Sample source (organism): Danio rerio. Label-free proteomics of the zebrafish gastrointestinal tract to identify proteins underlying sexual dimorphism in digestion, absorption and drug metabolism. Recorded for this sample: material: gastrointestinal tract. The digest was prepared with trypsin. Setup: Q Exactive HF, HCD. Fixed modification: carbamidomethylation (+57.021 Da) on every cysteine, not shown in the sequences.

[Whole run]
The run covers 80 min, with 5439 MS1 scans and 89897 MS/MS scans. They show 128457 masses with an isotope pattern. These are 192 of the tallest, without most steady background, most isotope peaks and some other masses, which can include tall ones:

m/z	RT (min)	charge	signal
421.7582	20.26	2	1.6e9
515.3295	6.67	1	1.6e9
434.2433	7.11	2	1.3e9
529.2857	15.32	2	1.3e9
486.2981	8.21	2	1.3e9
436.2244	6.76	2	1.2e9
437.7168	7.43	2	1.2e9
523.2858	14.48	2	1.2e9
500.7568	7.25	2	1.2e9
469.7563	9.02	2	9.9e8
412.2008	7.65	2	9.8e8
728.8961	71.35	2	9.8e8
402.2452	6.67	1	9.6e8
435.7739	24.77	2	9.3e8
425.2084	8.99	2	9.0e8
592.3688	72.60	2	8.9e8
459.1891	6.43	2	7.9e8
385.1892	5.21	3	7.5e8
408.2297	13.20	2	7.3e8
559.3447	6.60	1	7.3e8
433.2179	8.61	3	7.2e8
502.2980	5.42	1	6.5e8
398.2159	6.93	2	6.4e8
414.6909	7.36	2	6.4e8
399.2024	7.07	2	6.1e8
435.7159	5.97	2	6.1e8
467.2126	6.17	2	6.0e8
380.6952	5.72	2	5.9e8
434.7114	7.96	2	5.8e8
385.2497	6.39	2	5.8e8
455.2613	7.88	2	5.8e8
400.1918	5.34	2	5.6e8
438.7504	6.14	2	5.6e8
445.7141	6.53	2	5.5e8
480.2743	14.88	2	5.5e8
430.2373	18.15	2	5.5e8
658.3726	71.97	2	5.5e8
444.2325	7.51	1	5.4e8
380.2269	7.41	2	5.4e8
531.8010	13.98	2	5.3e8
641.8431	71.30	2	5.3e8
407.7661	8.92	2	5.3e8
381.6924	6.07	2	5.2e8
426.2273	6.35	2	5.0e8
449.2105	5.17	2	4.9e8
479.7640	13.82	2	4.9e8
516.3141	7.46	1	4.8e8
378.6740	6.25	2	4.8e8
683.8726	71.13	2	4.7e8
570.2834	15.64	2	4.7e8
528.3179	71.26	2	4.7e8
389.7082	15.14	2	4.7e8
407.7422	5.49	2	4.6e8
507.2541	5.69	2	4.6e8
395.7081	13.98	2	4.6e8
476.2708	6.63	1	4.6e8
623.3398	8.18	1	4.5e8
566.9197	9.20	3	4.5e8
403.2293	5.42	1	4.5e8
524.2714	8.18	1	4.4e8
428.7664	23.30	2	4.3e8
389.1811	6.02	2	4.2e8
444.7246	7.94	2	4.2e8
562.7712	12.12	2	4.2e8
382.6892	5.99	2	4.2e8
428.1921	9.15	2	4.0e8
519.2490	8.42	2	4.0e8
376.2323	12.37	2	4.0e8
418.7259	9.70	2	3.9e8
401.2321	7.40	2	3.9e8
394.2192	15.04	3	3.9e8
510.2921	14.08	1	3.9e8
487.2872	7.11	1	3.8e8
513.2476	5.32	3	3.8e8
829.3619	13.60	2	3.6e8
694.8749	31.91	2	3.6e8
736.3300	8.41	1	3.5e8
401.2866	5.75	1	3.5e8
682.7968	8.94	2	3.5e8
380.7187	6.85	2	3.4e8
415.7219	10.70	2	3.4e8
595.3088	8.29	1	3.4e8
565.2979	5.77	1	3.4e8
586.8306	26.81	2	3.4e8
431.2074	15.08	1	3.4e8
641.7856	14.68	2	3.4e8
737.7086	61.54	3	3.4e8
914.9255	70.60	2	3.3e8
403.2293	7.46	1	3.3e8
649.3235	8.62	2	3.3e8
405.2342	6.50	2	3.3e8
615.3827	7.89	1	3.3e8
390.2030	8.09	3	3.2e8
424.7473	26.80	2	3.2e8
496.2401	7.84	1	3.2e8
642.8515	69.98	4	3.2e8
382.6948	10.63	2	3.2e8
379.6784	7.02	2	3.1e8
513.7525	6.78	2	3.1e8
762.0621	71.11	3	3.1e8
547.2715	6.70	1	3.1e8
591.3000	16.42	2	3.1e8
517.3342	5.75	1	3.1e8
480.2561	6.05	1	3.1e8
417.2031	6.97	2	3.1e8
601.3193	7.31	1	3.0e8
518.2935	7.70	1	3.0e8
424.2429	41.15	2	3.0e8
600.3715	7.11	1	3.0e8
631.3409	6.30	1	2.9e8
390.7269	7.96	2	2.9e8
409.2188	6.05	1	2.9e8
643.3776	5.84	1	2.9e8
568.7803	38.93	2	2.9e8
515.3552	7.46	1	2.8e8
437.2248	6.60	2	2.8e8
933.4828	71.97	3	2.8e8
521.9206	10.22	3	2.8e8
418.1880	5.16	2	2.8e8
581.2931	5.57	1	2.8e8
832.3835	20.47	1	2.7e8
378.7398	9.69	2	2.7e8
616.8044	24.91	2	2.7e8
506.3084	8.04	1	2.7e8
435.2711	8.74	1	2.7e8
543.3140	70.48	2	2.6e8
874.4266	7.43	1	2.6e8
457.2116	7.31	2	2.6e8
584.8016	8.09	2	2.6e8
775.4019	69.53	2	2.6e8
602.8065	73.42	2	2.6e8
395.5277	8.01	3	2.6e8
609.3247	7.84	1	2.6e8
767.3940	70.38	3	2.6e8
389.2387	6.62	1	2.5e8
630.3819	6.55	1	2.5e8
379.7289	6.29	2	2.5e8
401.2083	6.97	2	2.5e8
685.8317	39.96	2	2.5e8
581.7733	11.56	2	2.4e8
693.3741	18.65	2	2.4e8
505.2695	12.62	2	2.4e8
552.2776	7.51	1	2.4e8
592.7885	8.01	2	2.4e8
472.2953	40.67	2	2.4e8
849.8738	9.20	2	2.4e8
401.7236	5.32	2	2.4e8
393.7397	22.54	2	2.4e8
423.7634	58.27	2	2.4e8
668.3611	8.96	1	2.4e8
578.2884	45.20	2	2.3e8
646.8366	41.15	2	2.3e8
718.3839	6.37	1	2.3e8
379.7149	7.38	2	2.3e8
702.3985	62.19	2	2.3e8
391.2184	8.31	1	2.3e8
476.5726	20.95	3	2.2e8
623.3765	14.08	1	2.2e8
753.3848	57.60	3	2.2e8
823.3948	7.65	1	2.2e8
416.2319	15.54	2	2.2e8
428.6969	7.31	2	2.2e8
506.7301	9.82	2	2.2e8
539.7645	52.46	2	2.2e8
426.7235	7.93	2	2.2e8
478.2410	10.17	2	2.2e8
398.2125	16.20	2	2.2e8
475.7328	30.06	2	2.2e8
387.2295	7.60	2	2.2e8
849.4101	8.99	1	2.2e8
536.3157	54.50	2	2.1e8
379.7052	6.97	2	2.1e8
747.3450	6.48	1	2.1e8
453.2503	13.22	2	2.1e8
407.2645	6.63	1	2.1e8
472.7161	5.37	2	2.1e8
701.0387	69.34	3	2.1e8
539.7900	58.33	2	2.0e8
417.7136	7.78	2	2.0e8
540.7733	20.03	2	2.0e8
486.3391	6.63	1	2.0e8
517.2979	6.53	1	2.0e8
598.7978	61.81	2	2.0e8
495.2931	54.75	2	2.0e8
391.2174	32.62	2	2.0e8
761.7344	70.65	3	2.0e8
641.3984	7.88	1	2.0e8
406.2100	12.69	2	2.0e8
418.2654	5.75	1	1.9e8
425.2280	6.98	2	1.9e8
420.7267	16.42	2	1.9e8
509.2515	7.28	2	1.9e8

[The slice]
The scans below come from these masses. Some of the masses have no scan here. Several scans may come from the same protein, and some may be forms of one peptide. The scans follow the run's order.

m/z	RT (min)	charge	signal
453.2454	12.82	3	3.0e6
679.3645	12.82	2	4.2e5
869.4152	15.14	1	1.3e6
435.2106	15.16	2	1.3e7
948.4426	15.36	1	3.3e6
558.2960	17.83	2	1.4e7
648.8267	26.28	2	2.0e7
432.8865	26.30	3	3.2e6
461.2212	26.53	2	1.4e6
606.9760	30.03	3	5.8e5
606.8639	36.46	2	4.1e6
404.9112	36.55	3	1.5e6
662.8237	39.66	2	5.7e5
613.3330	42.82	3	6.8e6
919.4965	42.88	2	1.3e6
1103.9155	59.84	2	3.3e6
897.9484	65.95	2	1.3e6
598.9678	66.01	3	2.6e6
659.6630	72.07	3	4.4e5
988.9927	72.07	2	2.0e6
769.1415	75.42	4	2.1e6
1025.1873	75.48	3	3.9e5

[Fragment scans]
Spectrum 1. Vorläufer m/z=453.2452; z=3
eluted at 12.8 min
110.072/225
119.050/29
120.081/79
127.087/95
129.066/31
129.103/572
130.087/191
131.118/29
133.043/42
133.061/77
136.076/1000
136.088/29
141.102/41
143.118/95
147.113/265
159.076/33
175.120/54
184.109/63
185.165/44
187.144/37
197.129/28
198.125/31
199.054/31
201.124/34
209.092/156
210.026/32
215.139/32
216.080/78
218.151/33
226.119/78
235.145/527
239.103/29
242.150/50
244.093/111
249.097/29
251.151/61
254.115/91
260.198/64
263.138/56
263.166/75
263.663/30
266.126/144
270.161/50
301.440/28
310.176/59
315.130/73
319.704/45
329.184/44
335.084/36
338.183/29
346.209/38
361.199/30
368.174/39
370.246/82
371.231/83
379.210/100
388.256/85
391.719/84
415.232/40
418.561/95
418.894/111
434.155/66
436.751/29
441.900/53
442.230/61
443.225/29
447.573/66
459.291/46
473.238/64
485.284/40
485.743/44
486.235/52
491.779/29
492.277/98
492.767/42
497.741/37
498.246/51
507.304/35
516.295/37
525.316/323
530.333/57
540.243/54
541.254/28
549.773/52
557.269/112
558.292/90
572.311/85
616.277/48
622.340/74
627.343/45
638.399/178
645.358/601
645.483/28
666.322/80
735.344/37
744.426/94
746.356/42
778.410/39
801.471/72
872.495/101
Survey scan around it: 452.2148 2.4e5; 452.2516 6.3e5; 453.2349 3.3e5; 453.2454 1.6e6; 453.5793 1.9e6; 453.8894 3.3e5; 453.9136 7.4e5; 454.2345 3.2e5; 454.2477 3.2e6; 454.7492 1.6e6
Best candidate: NKDQAYLHQLK
Match probability: 99%
From: Major histocompatibility complex class II DAB gene (mhc2dab, Q1MTC8)
What each peak is: 110.07 immonium H; 129.10 y1-H2O; 130.09 y1-NH3; 136.08 immonium Y; 147.11 y1; 226.12 b2-NH3; 260.20 y2; 315.13 internal-DQA; 319.70 y5^2+; 370.25 y3-H2O; 371.23 y3-NH3; 379.21 internal-LHQ; 388.26 y3; 415.23 y10^3+; 436.75 y7^2+; 443.23 internal-KDQA; 447.57 p-NH3^3+; 485.74 b8^2+; 486.24 b4; 492.28 y8-NH3^2+; 507.30 y4-H2O; 525.32 y4; 540.24 b5-NH3; 541.25 b9-NH3^2+; 549.77 b9^2+; 557.27 b5; 558.29 y9^2+; 622.34 y10^2+; 638.40 y5; 801.47 y6; 872.50 y7

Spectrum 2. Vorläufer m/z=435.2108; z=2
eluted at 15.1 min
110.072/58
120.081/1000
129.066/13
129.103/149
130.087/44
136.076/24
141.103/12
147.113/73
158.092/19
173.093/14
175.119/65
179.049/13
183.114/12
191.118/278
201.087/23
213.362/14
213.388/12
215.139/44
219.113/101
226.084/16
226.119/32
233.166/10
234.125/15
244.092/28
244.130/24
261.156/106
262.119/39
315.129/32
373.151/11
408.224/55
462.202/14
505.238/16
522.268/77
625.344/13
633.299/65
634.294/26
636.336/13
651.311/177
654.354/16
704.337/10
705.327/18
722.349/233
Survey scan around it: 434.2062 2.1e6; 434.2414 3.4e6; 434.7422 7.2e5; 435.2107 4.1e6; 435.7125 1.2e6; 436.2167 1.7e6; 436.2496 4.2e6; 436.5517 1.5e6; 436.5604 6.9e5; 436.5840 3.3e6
Best candidate: FAENFNK
Match probability: 99%
From: Major histocompatibility complex class II DAB gene (mhc2dab, Q1MTC8)
What each peak is: 120.08 immonium F; 129.10 y1-H2O; 130.09 y1-NH3; 147.11 y1; 173.09 internal-AE-CO; 191.12 a2; 201.09 internal-AE; 219.11 b2; 226.08 internal-EN-H2O; 234.13 internal-NF-CO; 244.09 internal-EN; 244.13 y2-NH3; 261.16 y2; 262.12 internal-NF; 315.13 internal-AEN; 408.22 y3; 462.20 b4; 505.24 y4-NH3; 522.27 y4; 633.30 y5-H2O; 651.31 y5; 704.34 y6-H2O; 705.33 y6-NH3; 722.35 y6

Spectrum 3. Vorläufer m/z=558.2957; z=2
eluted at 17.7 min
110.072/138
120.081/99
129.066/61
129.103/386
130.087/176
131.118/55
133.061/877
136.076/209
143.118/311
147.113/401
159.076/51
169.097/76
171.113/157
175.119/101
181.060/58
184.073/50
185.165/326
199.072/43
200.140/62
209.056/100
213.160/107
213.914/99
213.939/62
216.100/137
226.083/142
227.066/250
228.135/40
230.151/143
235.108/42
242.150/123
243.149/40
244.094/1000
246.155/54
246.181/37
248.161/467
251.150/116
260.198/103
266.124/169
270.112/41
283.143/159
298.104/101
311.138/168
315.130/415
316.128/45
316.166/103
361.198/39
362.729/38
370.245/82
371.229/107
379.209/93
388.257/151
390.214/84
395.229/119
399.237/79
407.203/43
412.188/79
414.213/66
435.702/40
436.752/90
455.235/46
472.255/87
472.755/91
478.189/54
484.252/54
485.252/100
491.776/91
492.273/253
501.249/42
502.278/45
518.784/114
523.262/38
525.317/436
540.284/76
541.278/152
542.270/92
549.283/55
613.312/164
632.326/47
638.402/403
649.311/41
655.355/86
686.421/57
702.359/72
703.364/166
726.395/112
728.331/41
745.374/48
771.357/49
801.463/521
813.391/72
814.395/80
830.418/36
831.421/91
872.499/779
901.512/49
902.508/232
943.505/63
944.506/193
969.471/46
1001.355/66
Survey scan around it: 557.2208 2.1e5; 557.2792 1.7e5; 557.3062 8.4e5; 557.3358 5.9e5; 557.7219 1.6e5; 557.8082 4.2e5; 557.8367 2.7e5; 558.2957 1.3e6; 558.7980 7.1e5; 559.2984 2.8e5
Relative to scan 1, the neutral mass is about 242.14 Da lighter. Shared peaks include that scan's y1, y2, y3, y4, y5, y6, y7 and y7^2+. Moved by the same mass: scan 1's b4 to 244.09 (b2 here), b5 to 315.13 (b3 here).
Best candidate: DQAYLHQLK
Match probability: 99%
From: Major histocompatibility complex class II DAB gene (mhc2dab, Q1MTC8)
What each peak is: 110.07 immonium H; 129.10 y1-H2O; 130.09 y1-NH3; 136.08 immonium Y; 147.11 y1; 216.10 a2; 226.08 b2-H2O; 227.07 b2-NH3; 235.11 internal-AY; 242.15 internal-QL; 244.09 b2; 251.15 internal-LH; 260.20 y2; 266.12 internal-HQ; 298.10 b3-NH3; 315.13 b3; 370.25 y3-H2O; 371.23 y3-NH3; 379.21 internal-LHQ; 388.26 y3; 414.21 internal-YLH; 436.75 y7^2+; 478.19 b4; 485.25 b8^2+; 492.27 y8-NH3^2+; 525.32 y4; 542.27 internal-YLHQ; 638.40 y5; 728.33 b6; 801.46 y6; 872.50 y7; 969.47 b8
Probable second peptide in the scan: AVLQAFHAEK (2+, m/z 557.31): 171.11 b2; 484.25 y4; 702.36 y6; 830.42 y7; 943.51 y8

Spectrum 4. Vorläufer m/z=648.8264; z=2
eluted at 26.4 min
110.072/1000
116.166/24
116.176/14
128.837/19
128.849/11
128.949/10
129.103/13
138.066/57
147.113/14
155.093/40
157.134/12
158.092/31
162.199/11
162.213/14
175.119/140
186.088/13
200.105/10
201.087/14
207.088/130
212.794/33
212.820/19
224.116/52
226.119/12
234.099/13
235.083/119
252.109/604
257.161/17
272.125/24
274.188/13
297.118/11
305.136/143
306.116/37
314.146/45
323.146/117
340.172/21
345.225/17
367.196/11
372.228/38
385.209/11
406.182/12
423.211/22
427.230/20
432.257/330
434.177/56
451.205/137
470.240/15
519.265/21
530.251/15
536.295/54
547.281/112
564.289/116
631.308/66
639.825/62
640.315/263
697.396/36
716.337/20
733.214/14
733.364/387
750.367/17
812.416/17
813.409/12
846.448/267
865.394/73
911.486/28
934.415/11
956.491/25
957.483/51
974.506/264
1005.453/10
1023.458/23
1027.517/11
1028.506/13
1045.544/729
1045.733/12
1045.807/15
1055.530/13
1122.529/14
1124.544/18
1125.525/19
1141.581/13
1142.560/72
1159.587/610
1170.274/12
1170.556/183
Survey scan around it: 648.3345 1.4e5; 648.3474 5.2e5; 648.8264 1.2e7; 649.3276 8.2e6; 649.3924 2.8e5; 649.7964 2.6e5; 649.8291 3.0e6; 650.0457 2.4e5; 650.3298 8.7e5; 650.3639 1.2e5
Best candidate: HNAQIWDSAVR
Match probability: 99%
From: Major histocompatibility complex class II DAB gene (mhc2dab, Q1MTC8)
What each peak is: 110.07 immonium H; 158.09 y1-NH3; 175.12 y1; 186.09 internal-NA; 200.11 internal-AQ; 224.12 a2; 234.10 b2-H2O; 235.08 b2-NH3; 252.11 b2; 257.16 y2-NH3; 274.19 y2; 305.14 b3-H2O; 306.12 b3-NH3; 314.15 internal-NAQ; 323.15 b3; 345.23 y3; 423.21 a4; 427.23 internal-NAQI; 432.26 y4; 434.18 b4-NH3; 451.21 b4; 536.30 a5; 547.28 y5; 564.29 b5; 639.83 p-H2O^2+; 640.32 p-NH3^2+; 716.34 y6-NH3; 733.36 y6; 750.37 b6; 846.45 y7; 865.39 b7; 934.42 b8-H2O; 956.49 y8-H2O; 957.48 y8-NH3; 974.51 y8; 1005.45 b9-H2O; 1023.46 b9; 1045.54 y9; 1122.53 b10; 1141.58 y10-H2O; 1142.56 y10-NH3; 1159.59 y10

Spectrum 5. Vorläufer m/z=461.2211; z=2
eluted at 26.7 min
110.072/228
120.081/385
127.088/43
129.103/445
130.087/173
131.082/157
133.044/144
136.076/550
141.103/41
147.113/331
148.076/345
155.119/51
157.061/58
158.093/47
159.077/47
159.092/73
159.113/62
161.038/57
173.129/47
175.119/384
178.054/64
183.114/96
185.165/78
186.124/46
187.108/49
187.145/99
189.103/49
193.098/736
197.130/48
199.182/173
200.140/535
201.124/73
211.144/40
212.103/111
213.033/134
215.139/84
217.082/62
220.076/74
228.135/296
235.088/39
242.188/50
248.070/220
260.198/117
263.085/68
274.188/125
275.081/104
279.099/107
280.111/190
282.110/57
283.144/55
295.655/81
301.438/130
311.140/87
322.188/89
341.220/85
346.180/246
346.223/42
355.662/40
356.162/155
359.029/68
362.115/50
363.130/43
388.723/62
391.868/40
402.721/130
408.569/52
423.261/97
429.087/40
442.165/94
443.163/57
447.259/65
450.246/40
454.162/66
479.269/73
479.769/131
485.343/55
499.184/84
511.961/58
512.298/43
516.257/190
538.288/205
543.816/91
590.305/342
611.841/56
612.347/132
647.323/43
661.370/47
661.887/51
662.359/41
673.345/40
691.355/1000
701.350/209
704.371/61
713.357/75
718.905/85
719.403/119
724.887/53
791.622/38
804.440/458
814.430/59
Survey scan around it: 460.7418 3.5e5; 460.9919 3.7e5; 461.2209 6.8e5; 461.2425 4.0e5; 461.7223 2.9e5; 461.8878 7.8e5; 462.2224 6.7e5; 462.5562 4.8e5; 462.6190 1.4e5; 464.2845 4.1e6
Best candidate: GYYDYIK
Match probability: 85%
Also possible: other (confidence 15%)
From: Major histocompatibility complex class II DAB gene (mhc2dab, Q1MTC8)
What each peak is: 129.10 y1-H2O; 130.09 y1-NH3; 136.08 immonium Y; 147.11 y1; 193.10 a2; 242.19 y2-H2O; 260.20 y2; 356.16 a3; 423.26 y3; 499.18 b4; 538.29 y4; 701.35 y5

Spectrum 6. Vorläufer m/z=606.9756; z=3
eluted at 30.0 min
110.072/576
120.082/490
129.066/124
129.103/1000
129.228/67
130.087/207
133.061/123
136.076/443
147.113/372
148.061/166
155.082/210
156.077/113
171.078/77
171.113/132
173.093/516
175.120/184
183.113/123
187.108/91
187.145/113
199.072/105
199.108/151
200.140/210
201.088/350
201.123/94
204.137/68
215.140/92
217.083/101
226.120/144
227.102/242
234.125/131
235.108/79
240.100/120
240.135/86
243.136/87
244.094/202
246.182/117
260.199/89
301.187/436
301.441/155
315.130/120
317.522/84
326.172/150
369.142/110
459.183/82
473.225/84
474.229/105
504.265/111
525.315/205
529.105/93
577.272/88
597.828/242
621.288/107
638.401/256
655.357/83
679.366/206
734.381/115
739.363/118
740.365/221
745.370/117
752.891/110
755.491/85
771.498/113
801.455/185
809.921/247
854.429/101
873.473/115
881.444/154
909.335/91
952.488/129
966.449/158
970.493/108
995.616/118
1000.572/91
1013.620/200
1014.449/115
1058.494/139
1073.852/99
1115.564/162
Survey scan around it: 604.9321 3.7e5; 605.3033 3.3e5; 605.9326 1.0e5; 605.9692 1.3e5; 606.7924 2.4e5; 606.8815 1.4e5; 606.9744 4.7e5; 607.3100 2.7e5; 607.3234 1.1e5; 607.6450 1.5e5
Against scan 1, the neutral mass is about 461.19 Da heavier. Recurring here: that scan's y1, y2, y4, y5 and y6.
Best candidate: AENFNKDQAYLHQLK
Match probability: 99%
From: Major histocompatibility complex class II DAB gene (mhc2dab, Q1MTC8)
What each peak is: 110.07 immonium H; 120.08 immonium F; 129.10 y1-H2O; 130.09 y1-NH3; 136.08 immonium Y; 147.11 y1; 173.09 a2; 201.09 b2; 260.20 y2; 315.13 b3; 525.32 y4; 638.40 y5; 679.37 y11^2+; 752.89 y12^2+; 801.46 y6; 809.92 y13^2+; 1000.57 y8; 1115.56 y9

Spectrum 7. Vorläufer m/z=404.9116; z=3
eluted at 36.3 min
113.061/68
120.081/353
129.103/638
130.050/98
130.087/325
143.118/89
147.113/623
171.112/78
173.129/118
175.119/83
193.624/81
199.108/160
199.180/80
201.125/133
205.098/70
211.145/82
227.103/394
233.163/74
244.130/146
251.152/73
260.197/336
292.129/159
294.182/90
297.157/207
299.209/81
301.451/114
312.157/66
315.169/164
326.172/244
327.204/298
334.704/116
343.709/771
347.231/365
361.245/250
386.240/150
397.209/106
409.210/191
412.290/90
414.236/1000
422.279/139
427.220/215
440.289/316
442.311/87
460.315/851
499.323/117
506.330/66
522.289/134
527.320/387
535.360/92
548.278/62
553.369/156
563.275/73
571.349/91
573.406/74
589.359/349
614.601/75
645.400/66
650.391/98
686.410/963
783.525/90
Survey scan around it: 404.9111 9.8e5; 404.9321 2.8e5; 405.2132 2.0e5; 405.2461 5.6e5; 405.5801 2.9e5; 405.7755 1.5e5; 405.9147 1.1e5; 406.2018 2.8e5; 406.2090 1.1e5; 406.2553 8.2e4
Best candidate: DKAVLPEVTIK
Match probability: 99%
From: Major histocompatibility complex class II DAB gene (mhc2dab, Q1MTC8)
What each peak is: 129.10 y1-H2O; 130.09 y1-NH3; 143.12 internal-AV-CO; 147.11 y1; 171.11 internal-AV; 173.13 internal-VT-CO; 199.11 b4-NH3^2+; 201.13 internal-VT; 211.15 internal-LP; 227.10 b2-NH3; 244.13 b2; 260.20 y2; 297.16 b3-H2O; 299.21 internal-KAV; 315.17 b3; 326.17 internal-PEV; 334.70 y6-H2O^2+; 343.71 y6^2+; 361.25 y3; 386.24 a4; 397.21 b4-NH3; 412.29 internal-KAVL; 414.24 b4; 427.22 internal-PEVT; 460.32 y4; 499.32 a5; 527.32 b5; 571.35 y5-H2O; 589.36 y5; 686.41 y6

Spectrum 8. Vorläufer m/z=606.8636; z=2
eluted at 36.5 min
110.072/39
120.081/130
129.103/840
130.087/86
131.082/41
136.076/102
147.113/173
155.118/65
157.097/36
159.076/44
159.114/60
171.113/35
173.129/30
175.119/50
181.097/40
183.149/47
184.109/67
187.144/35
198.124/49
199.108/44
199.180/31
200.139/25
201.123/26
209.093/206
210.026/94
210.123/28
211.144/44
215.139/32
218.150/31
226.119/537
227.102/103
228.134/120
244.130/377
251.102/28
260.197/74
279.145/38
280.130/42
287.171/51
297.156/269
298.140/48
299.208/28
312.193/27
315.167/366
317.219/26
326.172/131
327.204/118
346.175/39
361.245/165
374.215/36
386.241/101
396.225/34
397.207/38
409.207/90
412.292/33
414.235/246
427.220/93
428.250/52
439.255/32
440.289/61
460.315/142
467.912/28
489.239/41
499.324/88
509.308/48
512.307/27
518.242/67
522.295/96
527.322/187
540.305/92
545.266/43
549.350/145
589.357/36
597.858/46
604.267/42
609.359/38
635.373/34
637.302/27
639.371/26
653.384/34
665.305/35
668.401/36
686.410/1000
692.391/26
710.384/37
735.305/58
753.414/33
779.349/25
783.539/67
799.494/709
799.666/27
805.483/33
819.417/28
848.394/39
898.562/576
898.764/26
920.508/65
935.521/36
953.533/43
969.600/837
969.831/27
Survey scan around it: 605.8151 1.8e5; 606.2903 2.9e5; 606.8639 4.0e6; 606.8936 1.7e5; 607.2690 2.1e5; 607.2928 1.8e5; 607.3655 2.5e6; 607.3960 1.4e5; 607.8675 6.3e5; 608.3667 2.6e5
Same neutral mass as scan 7, in a different charge state and at about the same time. Recurring here: scan 7's b4, b5, y1, y2, y3, y4, y5 and y6.
Best candidate: DKAVLPEVTIK
Match probability: 99%
From: Major histocompatibility complex class II DAB gene (mhc2dab, Q1MTC8)
What each peak is: 129.10 y1-H2O; 130.09 y1-NH3; 147.11 y1; 171.11 internal-AV; 173.13 internal-VT-CO; 183.15 internal-LP-CO; 187.14 internal-TI-CO; 200.14 internal-KA; 201.12 internal-VT; 211.14 internal-LP; 215.14 internal-TI; 226.12 b2-H2O; 227.10 b2-NH3; 244.13 b2; 260.20 y2; 287.17 a3; 297.16 b3-H2O; 298.14 b3-NH3; 299.21 internal-KAV; 315.17 b3; 326.17 internal-PEV; 361.25 y3; 386.24 a4; 396.23 b4-H2O; 397.21 b4-NH3; 412.29 internal-KAVL; 414.24 b4; 427.22 internal-PEVT; 439.26 internal-VLPE; 460.32 y4; 499.32 a5; 509.31 b5-H2O; 527.32 b5; 540.31 internal-PEVTI; 549.35 y10^2+; 589.36 y5; 597.86 p-H2O^2+; 668.40 y6-H2O; 686.41 y6; 753.41 b7; 799.49 y7; 898.56 y8; 935.52 b9-H2O; 953.53 b9; 969.60 y9

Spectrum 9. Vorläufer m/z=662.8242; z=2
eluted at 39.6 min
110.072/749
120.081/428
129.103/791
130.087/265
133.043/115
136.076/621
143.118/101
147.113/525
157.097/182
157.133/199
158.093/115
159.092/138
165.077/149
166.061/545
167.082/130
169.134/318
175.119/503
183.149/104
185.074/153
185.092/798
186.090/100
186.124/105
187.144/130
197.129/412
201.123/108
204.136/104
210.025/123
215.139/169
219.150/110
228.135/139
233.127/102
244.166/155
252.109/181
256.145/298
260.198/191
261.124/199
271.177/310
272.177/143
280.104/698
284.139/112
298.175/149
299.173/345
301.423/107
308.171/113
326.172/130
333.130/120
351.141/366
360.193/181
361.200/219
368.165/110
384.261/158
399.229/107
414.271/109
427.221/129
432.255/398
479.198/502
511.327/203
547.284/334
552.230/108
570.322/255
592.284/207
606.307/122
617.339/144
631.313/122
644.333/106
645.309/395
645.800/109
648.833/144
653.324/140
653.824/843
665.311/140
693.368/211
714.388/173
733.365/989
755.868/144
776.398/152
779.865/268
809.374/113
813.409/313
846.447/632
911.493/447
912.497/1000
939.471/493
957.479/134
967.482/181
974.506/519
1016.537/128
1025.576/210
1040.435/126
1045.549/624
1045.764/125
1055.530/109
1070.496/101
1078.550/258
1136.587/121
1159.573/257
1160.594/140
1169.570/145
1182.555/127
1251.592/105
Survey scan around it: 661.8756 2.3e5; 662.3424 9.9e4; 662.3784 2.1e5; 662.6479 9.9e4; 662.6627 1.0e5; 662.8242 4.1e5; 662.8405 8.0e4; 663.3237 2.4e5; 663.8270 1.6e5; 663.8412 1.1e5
Compared with scan 4, the neutral mass is about 28.00 Da heavier. Shared peaks include scan 4's y1, y4, y5, y6, y7, y8, y9 and y10. Moved by the same mass: that scan's b2 to 280.10, b3 to 351.14, b4 to 479.20, b5 to 592.28.
Best candidate: [+27.9949]-HNAQIWDSAVR
Match probability: 90%
From: Major histocompatibility complex class II DAB gene (mhc2dab, Q1MTC8)
What each peak is: 110.07 immonium H; 158.09 y1-NH3; 159.09 immonium W; 166.06 b1; 175.12 y1; 252.11 a2; 280.10 b2; 333.13 b3-H2O; 351.14 b3; 432.26 y4; 479.20 b4; 547.28 y5; 592.28 b5; 653.82 p-H2O^2+; 733.37 y6; 846.45 y7; 957.48 y8-NH3; 974.51 y8; 1045.55 y9; 1159.57 y10

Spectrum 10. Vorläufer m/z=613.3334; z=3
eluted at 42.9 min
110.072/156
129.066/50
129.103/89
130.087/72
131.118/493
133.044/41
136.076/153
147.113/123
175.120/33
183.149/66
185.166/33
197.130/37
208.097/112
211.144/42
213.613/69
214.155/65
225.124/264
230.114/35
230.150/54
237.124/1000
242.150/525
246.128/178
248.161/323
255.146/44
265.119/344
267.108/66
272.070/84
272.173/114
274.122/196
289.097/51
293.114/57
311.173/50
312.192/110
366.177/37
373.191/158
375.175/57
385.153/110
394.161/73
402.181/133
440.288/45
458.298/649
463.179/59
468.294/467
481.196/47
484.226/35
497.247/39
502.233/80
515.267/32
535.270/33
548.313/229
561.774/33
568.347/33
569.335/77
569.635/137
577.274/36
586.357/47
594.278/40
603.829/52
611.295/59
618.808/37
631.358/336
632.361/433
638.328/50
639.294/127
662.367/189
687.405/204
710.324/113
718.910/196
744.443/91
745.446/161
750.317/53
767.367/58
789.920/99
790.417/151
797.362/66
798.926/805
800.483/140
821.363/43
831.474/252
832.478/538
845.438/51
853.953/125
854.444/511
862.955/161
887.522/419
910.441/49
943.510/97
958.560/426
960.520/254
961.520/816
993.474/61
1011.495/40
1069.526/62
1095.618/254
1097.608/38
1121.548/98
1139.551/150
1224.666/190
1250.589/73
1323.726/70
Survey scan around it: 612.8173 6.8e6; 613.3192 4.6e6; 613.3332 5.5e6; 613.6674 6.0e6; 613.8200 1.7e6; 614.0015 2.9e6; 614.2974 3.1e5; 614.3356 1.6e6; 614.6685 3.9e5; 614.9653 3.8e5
Best candidate: IQCLVEHASLTQPLTK
Match probability: 99%
From: Major histocompatibility complex class II DAB gene (mhc2dab, Q1MTC8)
What each peak is: 110.07 immonium H; 129.10 y1-H2O; 130.09 y1-NH3; 133.04 immonium C(cam); 147.11 y1; 183.15 internal-PL-CO; 211.14 internal-PL; 214.16 a2; 225.12 b2-NH3; 230.11 internal-TQ; 230.15 y2-H2O; 242.15 b2; 246.13 internal-CL-CO; 248.16 y2; 267.11 internal-EH; 274.12 internal-CL; 289.10 internal-QC; 312.19 internal-PLT; 366.18 internal-VEH; 373.19 internal-CLV; 385.15 b3-NH3; 402.18 b3; 440.29 y4-H2O; 458.30 y4; 502.23 internal-CLVE; 515.27 b4; 548.31 y10^2+; 568.35 y5-H2O; 569.34 y5-NH3; 586.36 y5; 603.83 y11-H2O^2+; 662.37 y12^2+; 687.41 y6; 718.91 y13^2+; 789.92 y14-H2O^2+; 790.42 y14-NH3^2+; 798.93 y14^2+; 800.48 y7; 853.95 y15-H2O^2+; 854.44 y15-NH3^2+; 862.96 y15^2+; 887.52 y8; 958.56 y9; 1095.62 y10; 1224.67 y11; 1323.73 y12
Probable second peptide in the scan: TYESLYPVPR (2+, m/z 612.82): 175.12 y1; 265.12 b2; 272.17 y2; 394.16 b3; 468.29 y4; 481.20 b4; 594.28 b5; 631.36 y5; 744.44 y6; 831.47 y7; 960.52 y8

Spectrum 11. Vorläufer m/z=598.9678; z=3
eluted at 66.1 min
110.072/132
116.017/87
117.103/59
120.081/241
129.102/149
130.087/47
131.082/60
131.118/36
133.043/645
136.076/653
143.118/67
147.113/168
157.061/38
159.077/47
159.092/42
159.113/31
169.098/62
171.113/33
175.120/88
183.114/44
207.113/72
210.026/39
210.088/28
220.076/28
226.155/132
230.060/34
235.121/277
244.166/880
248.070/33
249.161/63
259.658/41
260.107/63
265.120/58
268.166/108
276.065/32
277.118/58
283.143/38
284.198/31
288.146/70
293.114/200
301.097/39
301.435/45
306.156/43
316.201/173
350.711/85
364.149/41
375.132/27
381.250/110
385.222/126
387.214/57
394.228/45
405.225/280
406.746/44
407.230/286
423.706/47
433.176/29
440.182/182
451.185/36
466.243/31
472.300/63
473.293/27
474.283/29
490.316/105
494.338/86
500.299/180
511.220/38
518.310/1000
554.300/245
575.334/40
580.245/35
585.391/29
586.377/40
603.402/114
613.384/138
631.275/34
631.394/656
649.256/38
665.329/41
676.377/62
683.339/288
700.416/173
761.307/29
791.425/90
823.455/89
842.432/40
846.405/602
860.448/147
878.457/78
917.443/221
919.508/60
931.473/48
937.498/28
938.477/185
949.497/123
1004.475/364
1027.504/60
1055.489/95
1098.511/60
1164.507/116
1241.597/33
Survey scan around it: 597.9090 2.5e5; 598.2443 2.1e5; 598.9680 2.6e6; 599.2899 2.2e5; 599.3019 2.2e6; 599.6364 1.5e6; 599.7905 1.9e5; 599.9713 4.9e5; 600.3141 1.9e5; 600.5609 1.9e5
Best candidate: HPAVLLCSAYEFYPK
Match probability: 99%
From: Major histocompatibility complex class II DAB gene (mhc2dab, Q1MTC8)
What each peak is: 110.07 immonium H; 120.08 immonium F; 129.10 y1-H2O; 130.09 y1-NH3; 131.08 internal-SA-CO; 133.04 immonium C(cam); 136.08 immonium Y; 143.12 internal-AV-CO; 147.11 y1; 159.08 internal-SA; 169.10 internal-PA; 171.11 internal-AV; 220.08 internal-CS-CO; 226.16 y2-H2O; 230.06 internal-CS-H2O; 235.12 b2; 244.17 y2; 248.07 internal-CS; 259.66 b5^2+; 265.12 internal-YE-CO; 268.17 internal-PAV; 277.12 internal-EF; 284.20 internal-AVL; 288.15 b3-H2O; 293.11 internal-YE; 306.16 b3; 316.20 b6^2+; 364.15 internal-AYE; 381.25 internal-PAVL; 387.21 b4-H2O; 405.23 b4; 407.23 y3; 423.71 y6^2+; 440.18 internal-YEF; 451.19 internal-SAYE; 466.24 b9-H2O^2+; 490.32 a5; 494.34 internal-PAVLL; 500.30 b5-H2O; 511.22 internal-AYEF; 518.31 b5; 554.30 y4; 603.40 a6; 613.38 b6-H2O; 631.39 b6; 665.33 y5-H2O; 683.34 y5; 791.43 b7; 846.41 y6; 860.45 b8-H2O; 878.46 b8; 917.44 y7; 949.50 b9; 1004.48 y8; 1164.51 y9; 1241.60 b11

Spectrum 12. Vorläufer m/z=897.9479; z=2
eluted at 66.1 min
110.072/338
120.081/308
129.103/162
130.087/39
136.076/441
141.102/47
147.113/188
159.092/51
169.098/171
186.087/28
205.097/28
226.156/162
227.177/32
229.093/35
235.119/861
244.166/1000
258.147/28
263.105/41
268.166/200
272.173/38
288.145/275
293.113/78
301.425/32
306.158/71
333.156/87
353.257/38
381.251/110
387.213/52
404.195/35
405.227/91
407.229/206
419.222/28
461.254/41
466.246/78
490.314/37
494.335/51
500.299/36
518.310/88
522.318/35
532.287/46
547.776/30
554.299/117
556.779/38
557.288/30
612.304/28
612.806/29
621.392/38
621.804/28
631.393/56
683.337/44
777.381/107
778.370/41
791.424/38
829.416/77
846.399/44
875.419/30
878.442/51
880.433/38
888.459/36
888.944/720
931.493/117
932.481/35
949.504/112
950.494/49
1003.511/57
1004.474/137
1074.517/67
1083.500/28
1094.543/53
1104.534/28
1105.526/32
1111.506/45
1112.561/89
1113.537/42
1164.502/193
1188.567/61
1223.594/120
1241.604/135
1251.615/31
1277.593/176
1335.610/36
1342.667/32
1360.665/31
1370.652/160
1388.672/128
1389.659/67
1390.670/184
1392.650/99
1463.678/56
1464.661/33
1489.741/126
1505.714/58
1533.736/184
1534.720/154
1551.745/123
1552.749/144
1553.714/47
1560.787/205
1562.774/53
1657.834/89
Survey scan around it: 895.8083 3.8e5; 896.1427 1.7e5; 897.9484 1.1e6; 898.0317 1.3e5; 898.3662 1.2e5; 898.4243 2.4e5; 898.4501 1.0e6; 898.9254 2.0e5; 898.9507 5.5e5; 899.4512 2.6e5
Same neutral mass as scan 11, in a different charge state and at about the same time. Recurring here: scan 11's y1, y2, y3, y4, y5, y6, y8 and y9.
Best candidate: HPAVLLCSAYEFYPK
Match probability: 99%
From: Major histocompatibility complex class II DAB gene (mhc2dab, Q1MTC8)
What each peak is: 110.07 immonium H; 120.08 immonium F; 129.10 y1-H2O; 130.09 y1-NH3; 136.08 immonium Y; 141.10 internal-PA-CO; 147.11 y1; 169.10 internal-PA; 226.16 y2-H2O; 227.18 internal-LL; 235.12 b2; 244.17 y2; 268.17 internal-PAV; 288.15 b3-H2O; 293.11 internal-YE; 306.16 b3; 381.25 internal-PAVL; 387.21 b4-H2O; 405.23 b4; 407.23 y3; 466.25 b9-H2O^2+; 490.31 a5; 494.34 internal-PAVLL; 500.30 b5-H2O; 518.31 b5; 547.78 b10-H2O^2+; 554.30 y4; 556.78 b10^2+; 612.30 b11-H2O^2+; 612.81 b11-H2O^2+ isotope; 631.39 b6; 683.34 y5; 791.42 b7; 829.42 y14^2+; 846.40 y6; 888.94 p-H2O^2+; 931.49 b9-H2O; 949.50 b9; 1004.47 y8; 1094.54 b10-H2O; 1112.56 b10; 1164.50 y9; 1223.59 b11-H2O; 1241.60 b11; 1277.59 y10; 1370.65 b12-H2O; 1388.67 b12; 1390.67 y11; 1489.74 y12; 1533.74 b13-H2O; 1551.75 b13; 1552.75 b13 isotope; 1560.79 y13; 1657.83 y14
Probable second peptide in the scan: FGQAGFNADVQEAWQK (2+, m/z 898.42): 205.10 b2; 333.16 b3; 404.20 b4; 461.25 y3; 532.29 y4; 888.46 y7; 1074.52 y9; 1188.57 y10; 1392.65 y12

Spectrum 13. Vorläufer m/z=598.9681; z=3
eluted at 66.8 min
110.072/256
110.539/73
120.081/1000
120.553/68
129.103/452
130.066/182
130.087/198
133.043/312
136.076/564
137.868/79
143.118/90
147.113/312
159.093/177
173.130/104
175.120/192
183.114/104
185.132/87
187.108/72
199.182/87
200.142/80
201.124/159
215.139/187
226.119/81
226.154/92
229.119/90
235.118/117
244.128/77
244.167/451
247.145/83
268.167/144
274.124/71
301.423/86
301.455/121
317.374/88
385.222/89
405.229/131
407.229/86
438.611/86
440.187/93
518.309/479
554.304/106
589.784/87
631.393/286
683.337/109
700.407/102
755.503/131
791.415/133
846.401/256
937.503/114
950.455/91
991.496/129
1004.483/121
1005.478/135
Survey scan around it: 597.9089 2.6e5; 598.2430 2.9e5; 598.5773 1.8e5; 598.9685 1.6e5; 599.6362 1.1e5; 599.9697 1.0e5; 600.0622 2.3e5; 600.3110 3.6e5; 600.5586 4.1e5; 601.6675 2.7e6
The same precursor as scan 11. Shared peaks include scan 11's b7, y1, y2, y3, y4, y5, y6 and y8.
Best candidate: HPAVLLCSAYEFYPK
Match probability: 99%
From: Major histocompatibility complex class II DAB gene (mhc2dab, Q1MTC8)
What each peak is: 110.07 immonium H; 120.08 immonium F; 129.10 y1-H2O; 130.09 y1-NH3; 133.04 immonium C(cam); 136.08 immonium Y; 147.11 y1; 226.15 y2-H2O; 235.12 b2; 244.17 y2; 268.17 internal-PAV; 274.12 internal-LC; 405.23 b4; 407.23 y3; 518.31 b5; 554.30 y4; 631.39 b6; 683.34 y5; 791.42 b7; 846.40 y6; 1004.48 y8; 1005.48 y8 isotope

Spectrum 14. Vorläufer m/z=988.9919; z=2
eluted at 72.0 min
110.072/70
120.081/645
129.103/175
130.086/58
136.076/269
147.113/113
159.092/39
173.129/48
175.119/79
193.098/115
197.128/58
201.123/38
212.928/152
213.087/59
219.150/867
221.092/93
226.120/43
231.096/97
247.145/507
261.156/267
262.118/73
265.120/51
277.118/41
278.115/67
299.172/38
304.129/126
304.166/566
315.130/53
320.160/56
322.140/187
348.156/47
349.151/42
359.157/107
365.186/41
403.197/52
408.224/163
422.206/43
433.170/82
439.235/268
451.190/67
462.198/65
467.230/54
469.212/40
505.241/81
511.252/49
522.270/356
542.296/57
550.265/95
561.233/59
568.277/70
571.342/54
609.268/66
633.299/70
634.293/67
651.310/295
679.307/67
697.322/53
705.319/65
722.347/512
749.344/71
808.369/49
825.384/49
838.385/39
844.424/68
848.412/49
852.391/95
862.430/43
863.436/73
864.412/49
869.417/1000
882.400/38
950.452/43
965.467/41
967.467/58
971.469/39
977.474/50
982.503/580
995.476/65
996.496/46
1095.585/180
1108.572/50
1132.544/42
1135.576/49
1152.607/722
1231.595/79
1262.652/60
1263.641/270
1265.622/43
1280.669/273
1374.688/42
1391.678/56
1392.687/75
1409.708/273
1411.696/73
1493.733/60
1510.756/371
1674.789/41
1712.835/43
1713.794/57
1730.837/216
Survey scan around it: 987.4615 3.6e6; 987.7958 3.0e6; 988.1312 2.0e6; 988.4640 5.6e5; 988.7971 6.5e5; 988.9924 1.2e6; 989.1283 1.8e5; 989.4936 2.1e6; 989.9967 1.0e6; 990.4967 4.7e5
Relative to scan 2, the neutral mass is about 1107.56 Da heavier. Recurring here: that scan's y1, y2, y3, y4, y5 and y6.
Best candidate: FVGYTEQGLIFAENFNK
Match probability: 99%
From: Major histocompatibility complex class II DAB gene (mhc2dab, Q1MTC8)
What each peak is: 120.08 immonium F; 129.10 y1-H2O; 130.09 y1-NH3; 136.08 immonium Y; 147.11 y1; 193.10 internal-GY-CO; 213.09 internal-TE-H2O; 219.15 a2; 221.09 internal-GY; 231.10 internal-TE; 247.15 b2; 261.16 y2; 262.12 internal-NF; 265.12 internal-YT; 299.17 internal-QGL; 304.13 internal-GYT-H2O; 304.17 b3; 315.13 internal-EQG; 320.16 internal-VGY; 322.14 internal-GYT; 348.16 internal-FAE; 359.16 internal-TEQ; 408.22 y3; 439.24 a4; 462.20 internal-FAEN; 467.23 b4; 505.24 y4-NH3; 522.27 y4; 550.27 b5-H2O; 568.28 b5; 633.30 y5-H2O; 651.31 y5; 679.31 b6-H2O; 697.32 b6; 705.32 y6-NH3; 722.35 y6; 825.38 b7; 852.39 y7-NH3; 869.42 y7; 882.40 b8; 965.47 y8-NH3; 977.47 b9-H2O; 982.50 y8; 995.48 b9; 1095.59 y9; 1108.57 b10; 1135.58 y10-NH3; 1152.61 y10; 1262.65 y11-H2O; 1263.64 y11-NH3; 1280.67 y11; 1392.69 y12-NH3; 1409.71 y12; 1493.73 y13-NH3; 1510.76 y13; 1712.84 y15-H2O; 1730.84 y15

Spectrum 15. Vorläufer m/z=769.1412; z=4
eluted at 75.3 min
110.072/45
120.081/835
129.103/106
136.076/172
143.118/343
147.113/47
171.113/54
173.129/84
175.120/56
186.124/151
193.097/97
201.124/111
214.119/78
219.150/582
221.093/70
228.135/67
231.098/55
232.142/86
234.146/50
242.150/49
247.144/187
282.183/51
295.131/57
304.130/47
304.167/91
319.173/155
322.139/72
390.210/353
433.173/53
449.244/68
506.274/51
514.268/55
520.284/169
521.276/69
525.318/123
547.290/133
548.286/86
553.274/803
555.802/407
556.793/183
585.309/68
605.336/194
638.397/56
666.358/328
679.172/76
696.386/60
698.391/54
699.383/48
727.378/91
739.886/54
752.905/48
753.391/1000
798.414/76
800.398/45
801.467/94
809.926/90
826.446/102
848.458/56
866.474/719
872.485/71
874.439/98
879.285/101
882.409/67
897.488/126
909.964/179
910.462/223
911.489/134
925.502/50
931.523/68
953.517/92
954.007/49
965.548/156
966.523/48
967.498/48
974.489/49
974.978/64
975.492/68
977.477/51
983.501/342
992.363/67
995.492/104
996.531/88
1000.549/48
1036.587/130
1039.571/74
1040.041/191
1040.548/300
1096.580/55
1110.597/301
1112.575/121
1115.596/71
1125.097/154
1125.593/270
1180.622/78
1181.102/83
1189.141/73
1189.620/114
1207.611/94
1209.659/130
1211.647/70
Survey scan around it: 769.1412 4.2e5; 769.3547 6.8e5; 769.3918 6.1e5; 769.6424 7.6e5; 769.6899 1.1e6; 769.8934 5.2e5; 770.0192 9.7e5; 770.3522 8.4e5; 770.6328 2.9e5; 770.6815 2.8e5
Against scan 14, the neutral mass is about 1096.57 Da heavier. Shared peaks include that scan's b2, b3, b8, b9 and y1.
Best candidate: FVGYTEQGLIFAENFNKDQAYLHQLK
Match probability: 99%
From: Major histocompatibility complex class II DAB gene (mhc2dab, Q1MTC8)
What each peak is: 110.07 immonium H; 120.08 immonium F; 129.10 y1-H2O; 136.08 immonium Y; 147.11 y1; 219.15 a2; 247.14 b2; 304.13 internal-GYT-H2O; 304.17 b3; 322.14 internal-GYT; 525.32 y4; 638.40 y5; 752.91 y12^2+; 801.47 y6; 809.93 y13^2+; 874.44 y14^2+; 882.41 b8; 909.96 y15^2+; 910.46 y15^2+ isotope; 967.50 a9; 974.49 y16-H2O^2+; 974.98 y16-NH3^2+; 977.48 b9-H2O; 983.50 y16^2+; 995.49 b9; 1000.55 y8; 1040.04 y17^2+; 1040.55 y17^2+ isotope; 1096.58 y18^2+; 1115.60 y9; 1125.10 y19^2+; 1125.59 y19^2+ isotope; 1180.62 y20-NH3^2+; 1189.14 y20^2+

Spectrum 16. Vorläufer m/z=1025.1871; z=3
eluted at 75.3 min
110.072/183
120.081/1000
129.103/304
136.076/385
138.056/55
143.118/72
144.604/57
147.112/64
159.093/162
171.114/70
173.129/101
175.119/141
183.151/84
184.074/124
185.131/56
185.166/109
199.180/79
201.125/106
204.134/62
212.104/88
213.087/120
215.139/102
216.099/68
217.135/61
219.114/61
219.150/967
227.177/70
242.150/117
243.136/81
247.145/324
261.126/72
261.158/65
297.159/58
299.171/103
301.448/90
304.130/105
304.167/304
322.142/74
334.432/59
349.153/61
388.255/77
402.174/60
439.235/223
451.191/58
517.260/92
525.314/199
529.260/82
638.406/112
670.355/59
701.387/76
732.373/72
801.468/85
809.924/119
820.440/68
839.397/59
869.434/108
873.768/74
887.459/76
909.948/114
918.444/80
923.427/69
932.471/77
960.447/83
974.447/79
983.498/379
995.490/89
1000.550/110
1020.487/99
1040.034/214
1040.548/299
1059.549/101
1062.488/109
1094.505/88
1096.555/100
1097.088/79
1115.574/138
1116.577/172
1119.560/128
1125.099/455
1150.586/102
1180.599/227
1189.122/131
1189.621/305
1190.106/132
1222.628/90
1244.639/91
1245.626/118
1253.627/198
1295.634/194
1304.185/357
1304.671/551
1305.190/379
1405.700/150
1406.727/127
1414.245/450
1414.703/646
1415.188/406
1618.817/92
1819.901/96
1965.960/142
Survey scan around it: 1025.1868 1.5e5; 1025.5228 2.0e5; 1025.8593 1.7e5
Same neutral mass as scan 15, in a different charge state and at about the same time. Shared peaks include scan 15's y8, y9, y13^2+, y15^2+, y16^2+, y17^2+, y19^2+ and y20^2+.
Best candidate: FVGYTEQGLIFAENFNKDQAYLHQLK
Match probability: 99%
From: Major histocompatibility complex class II DAB gene (mhc2dab, Q1MTC8)
What each peak is: 110.07 immonium H; 120.08 immonium F; 129.10 y1-H2O; 136.08 immonium Y; 143.12 internal-GL-CO; 147.11 y1; 171.11 internal-GL; 199.18 internal-LI-CO; 219.11 internal-FA; 219.15 a2; 227.18 internal-LI; 242.15 internal-QL; 247.15 b2; 261.16 internal-IF; 299.17 internal-QGL; 304.13 internal-GYT-H2O; 304.17 b3; 322.14 internal-GYT; 388.26 y3; 525.31 y4; 638.41 y5; 670.36 y11-H2O^2+; 801.47 y6; 809.92 y13^2+; 909.95 y15^2+; 983.50 y16^2+; 995.49 b9; 1000.55 y8; 1040.03 y17^2+; 1115.57 y9; 1116.58 y19-NH3^2+; 1125.10 y19^2+; 1180.60 y20-NH3^2+; 1189.12 y20^2+; 1189.62 y20^2+ isotope; 1244.64 y21-H2O^2+; 1253.63 y21^2+; 1295.63 y22-NH3^2+; 1304.19 y22^2+; 1405.70 y24-NH3^2+; 1618.82 y13; 1965.96 y16

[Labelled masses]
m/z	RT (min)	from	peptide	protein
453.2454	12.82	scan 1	NKDQAYLHQLK	mhc2dab
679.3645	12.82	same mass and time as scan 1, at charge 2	NKDQAYLHQLK	mhc2dab
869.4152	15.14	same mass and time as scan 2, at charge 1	FAENFNK	mhc2dab
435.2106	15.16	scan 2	FAENFNK	mhc2dab
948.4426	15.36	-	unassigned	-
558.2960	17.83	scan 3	DQAYLHQLK	mhc2dab
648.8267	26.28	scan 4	HNAQIWDSAVR	mhc2dab
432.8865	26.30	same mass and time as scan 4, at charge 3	HNAQIWDSAVR	mhc2dab
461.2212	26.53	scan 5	GYYDYIK	mhc2dab
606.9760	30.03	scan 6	AENFNKDQAYLHQLK	mhc2dab
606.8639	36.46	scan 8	DKAVLPEVTIK	mhc2dab
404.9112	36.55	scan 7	DKAVLPEVTIK	mhc2dab
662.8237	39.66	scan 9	[+27.9949]-HNAQIWDSAVR	mhc2dab
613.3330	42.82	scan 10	IQCLVEHASLTQPLTK	mhc2dab
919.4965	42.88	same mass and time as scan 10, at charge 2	IQCLVEHASLTQPLTK	mhc2dab
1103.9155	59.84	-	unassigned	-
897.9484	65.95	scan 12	HPAVLLCSAYEFYPK	mhc2dab
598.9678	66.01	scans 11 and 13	HPAVLLCSAYEFYPK	mhc2dab
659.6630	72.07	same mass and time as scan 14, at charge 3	FVGYTEQGLIFAENFNK	mhc2dab
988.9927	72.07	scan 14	FVGYTEQGLIFAENFNK	mhc2dab
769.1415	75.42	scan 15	FVGYTEQGLIFAENFNKDQAYLHQLK	mhc2dab
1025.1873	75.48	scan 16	FVGYTEQGLIFAENFNKDQAYLHQLK	mhc2dab

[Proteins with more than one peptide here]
- Scans 1, 2, 3, 4, 5, 6, 7, 8, 9, 10, 11, 12, 13, 14, 15 and 16: 11 peptides of Major histocompatibility complex class II DAB gene (mhc2dab, Q1MTC8). These scans cover residues 22-28, 64-89, 98-119, 128-142 and 188-203 of its 250 residues.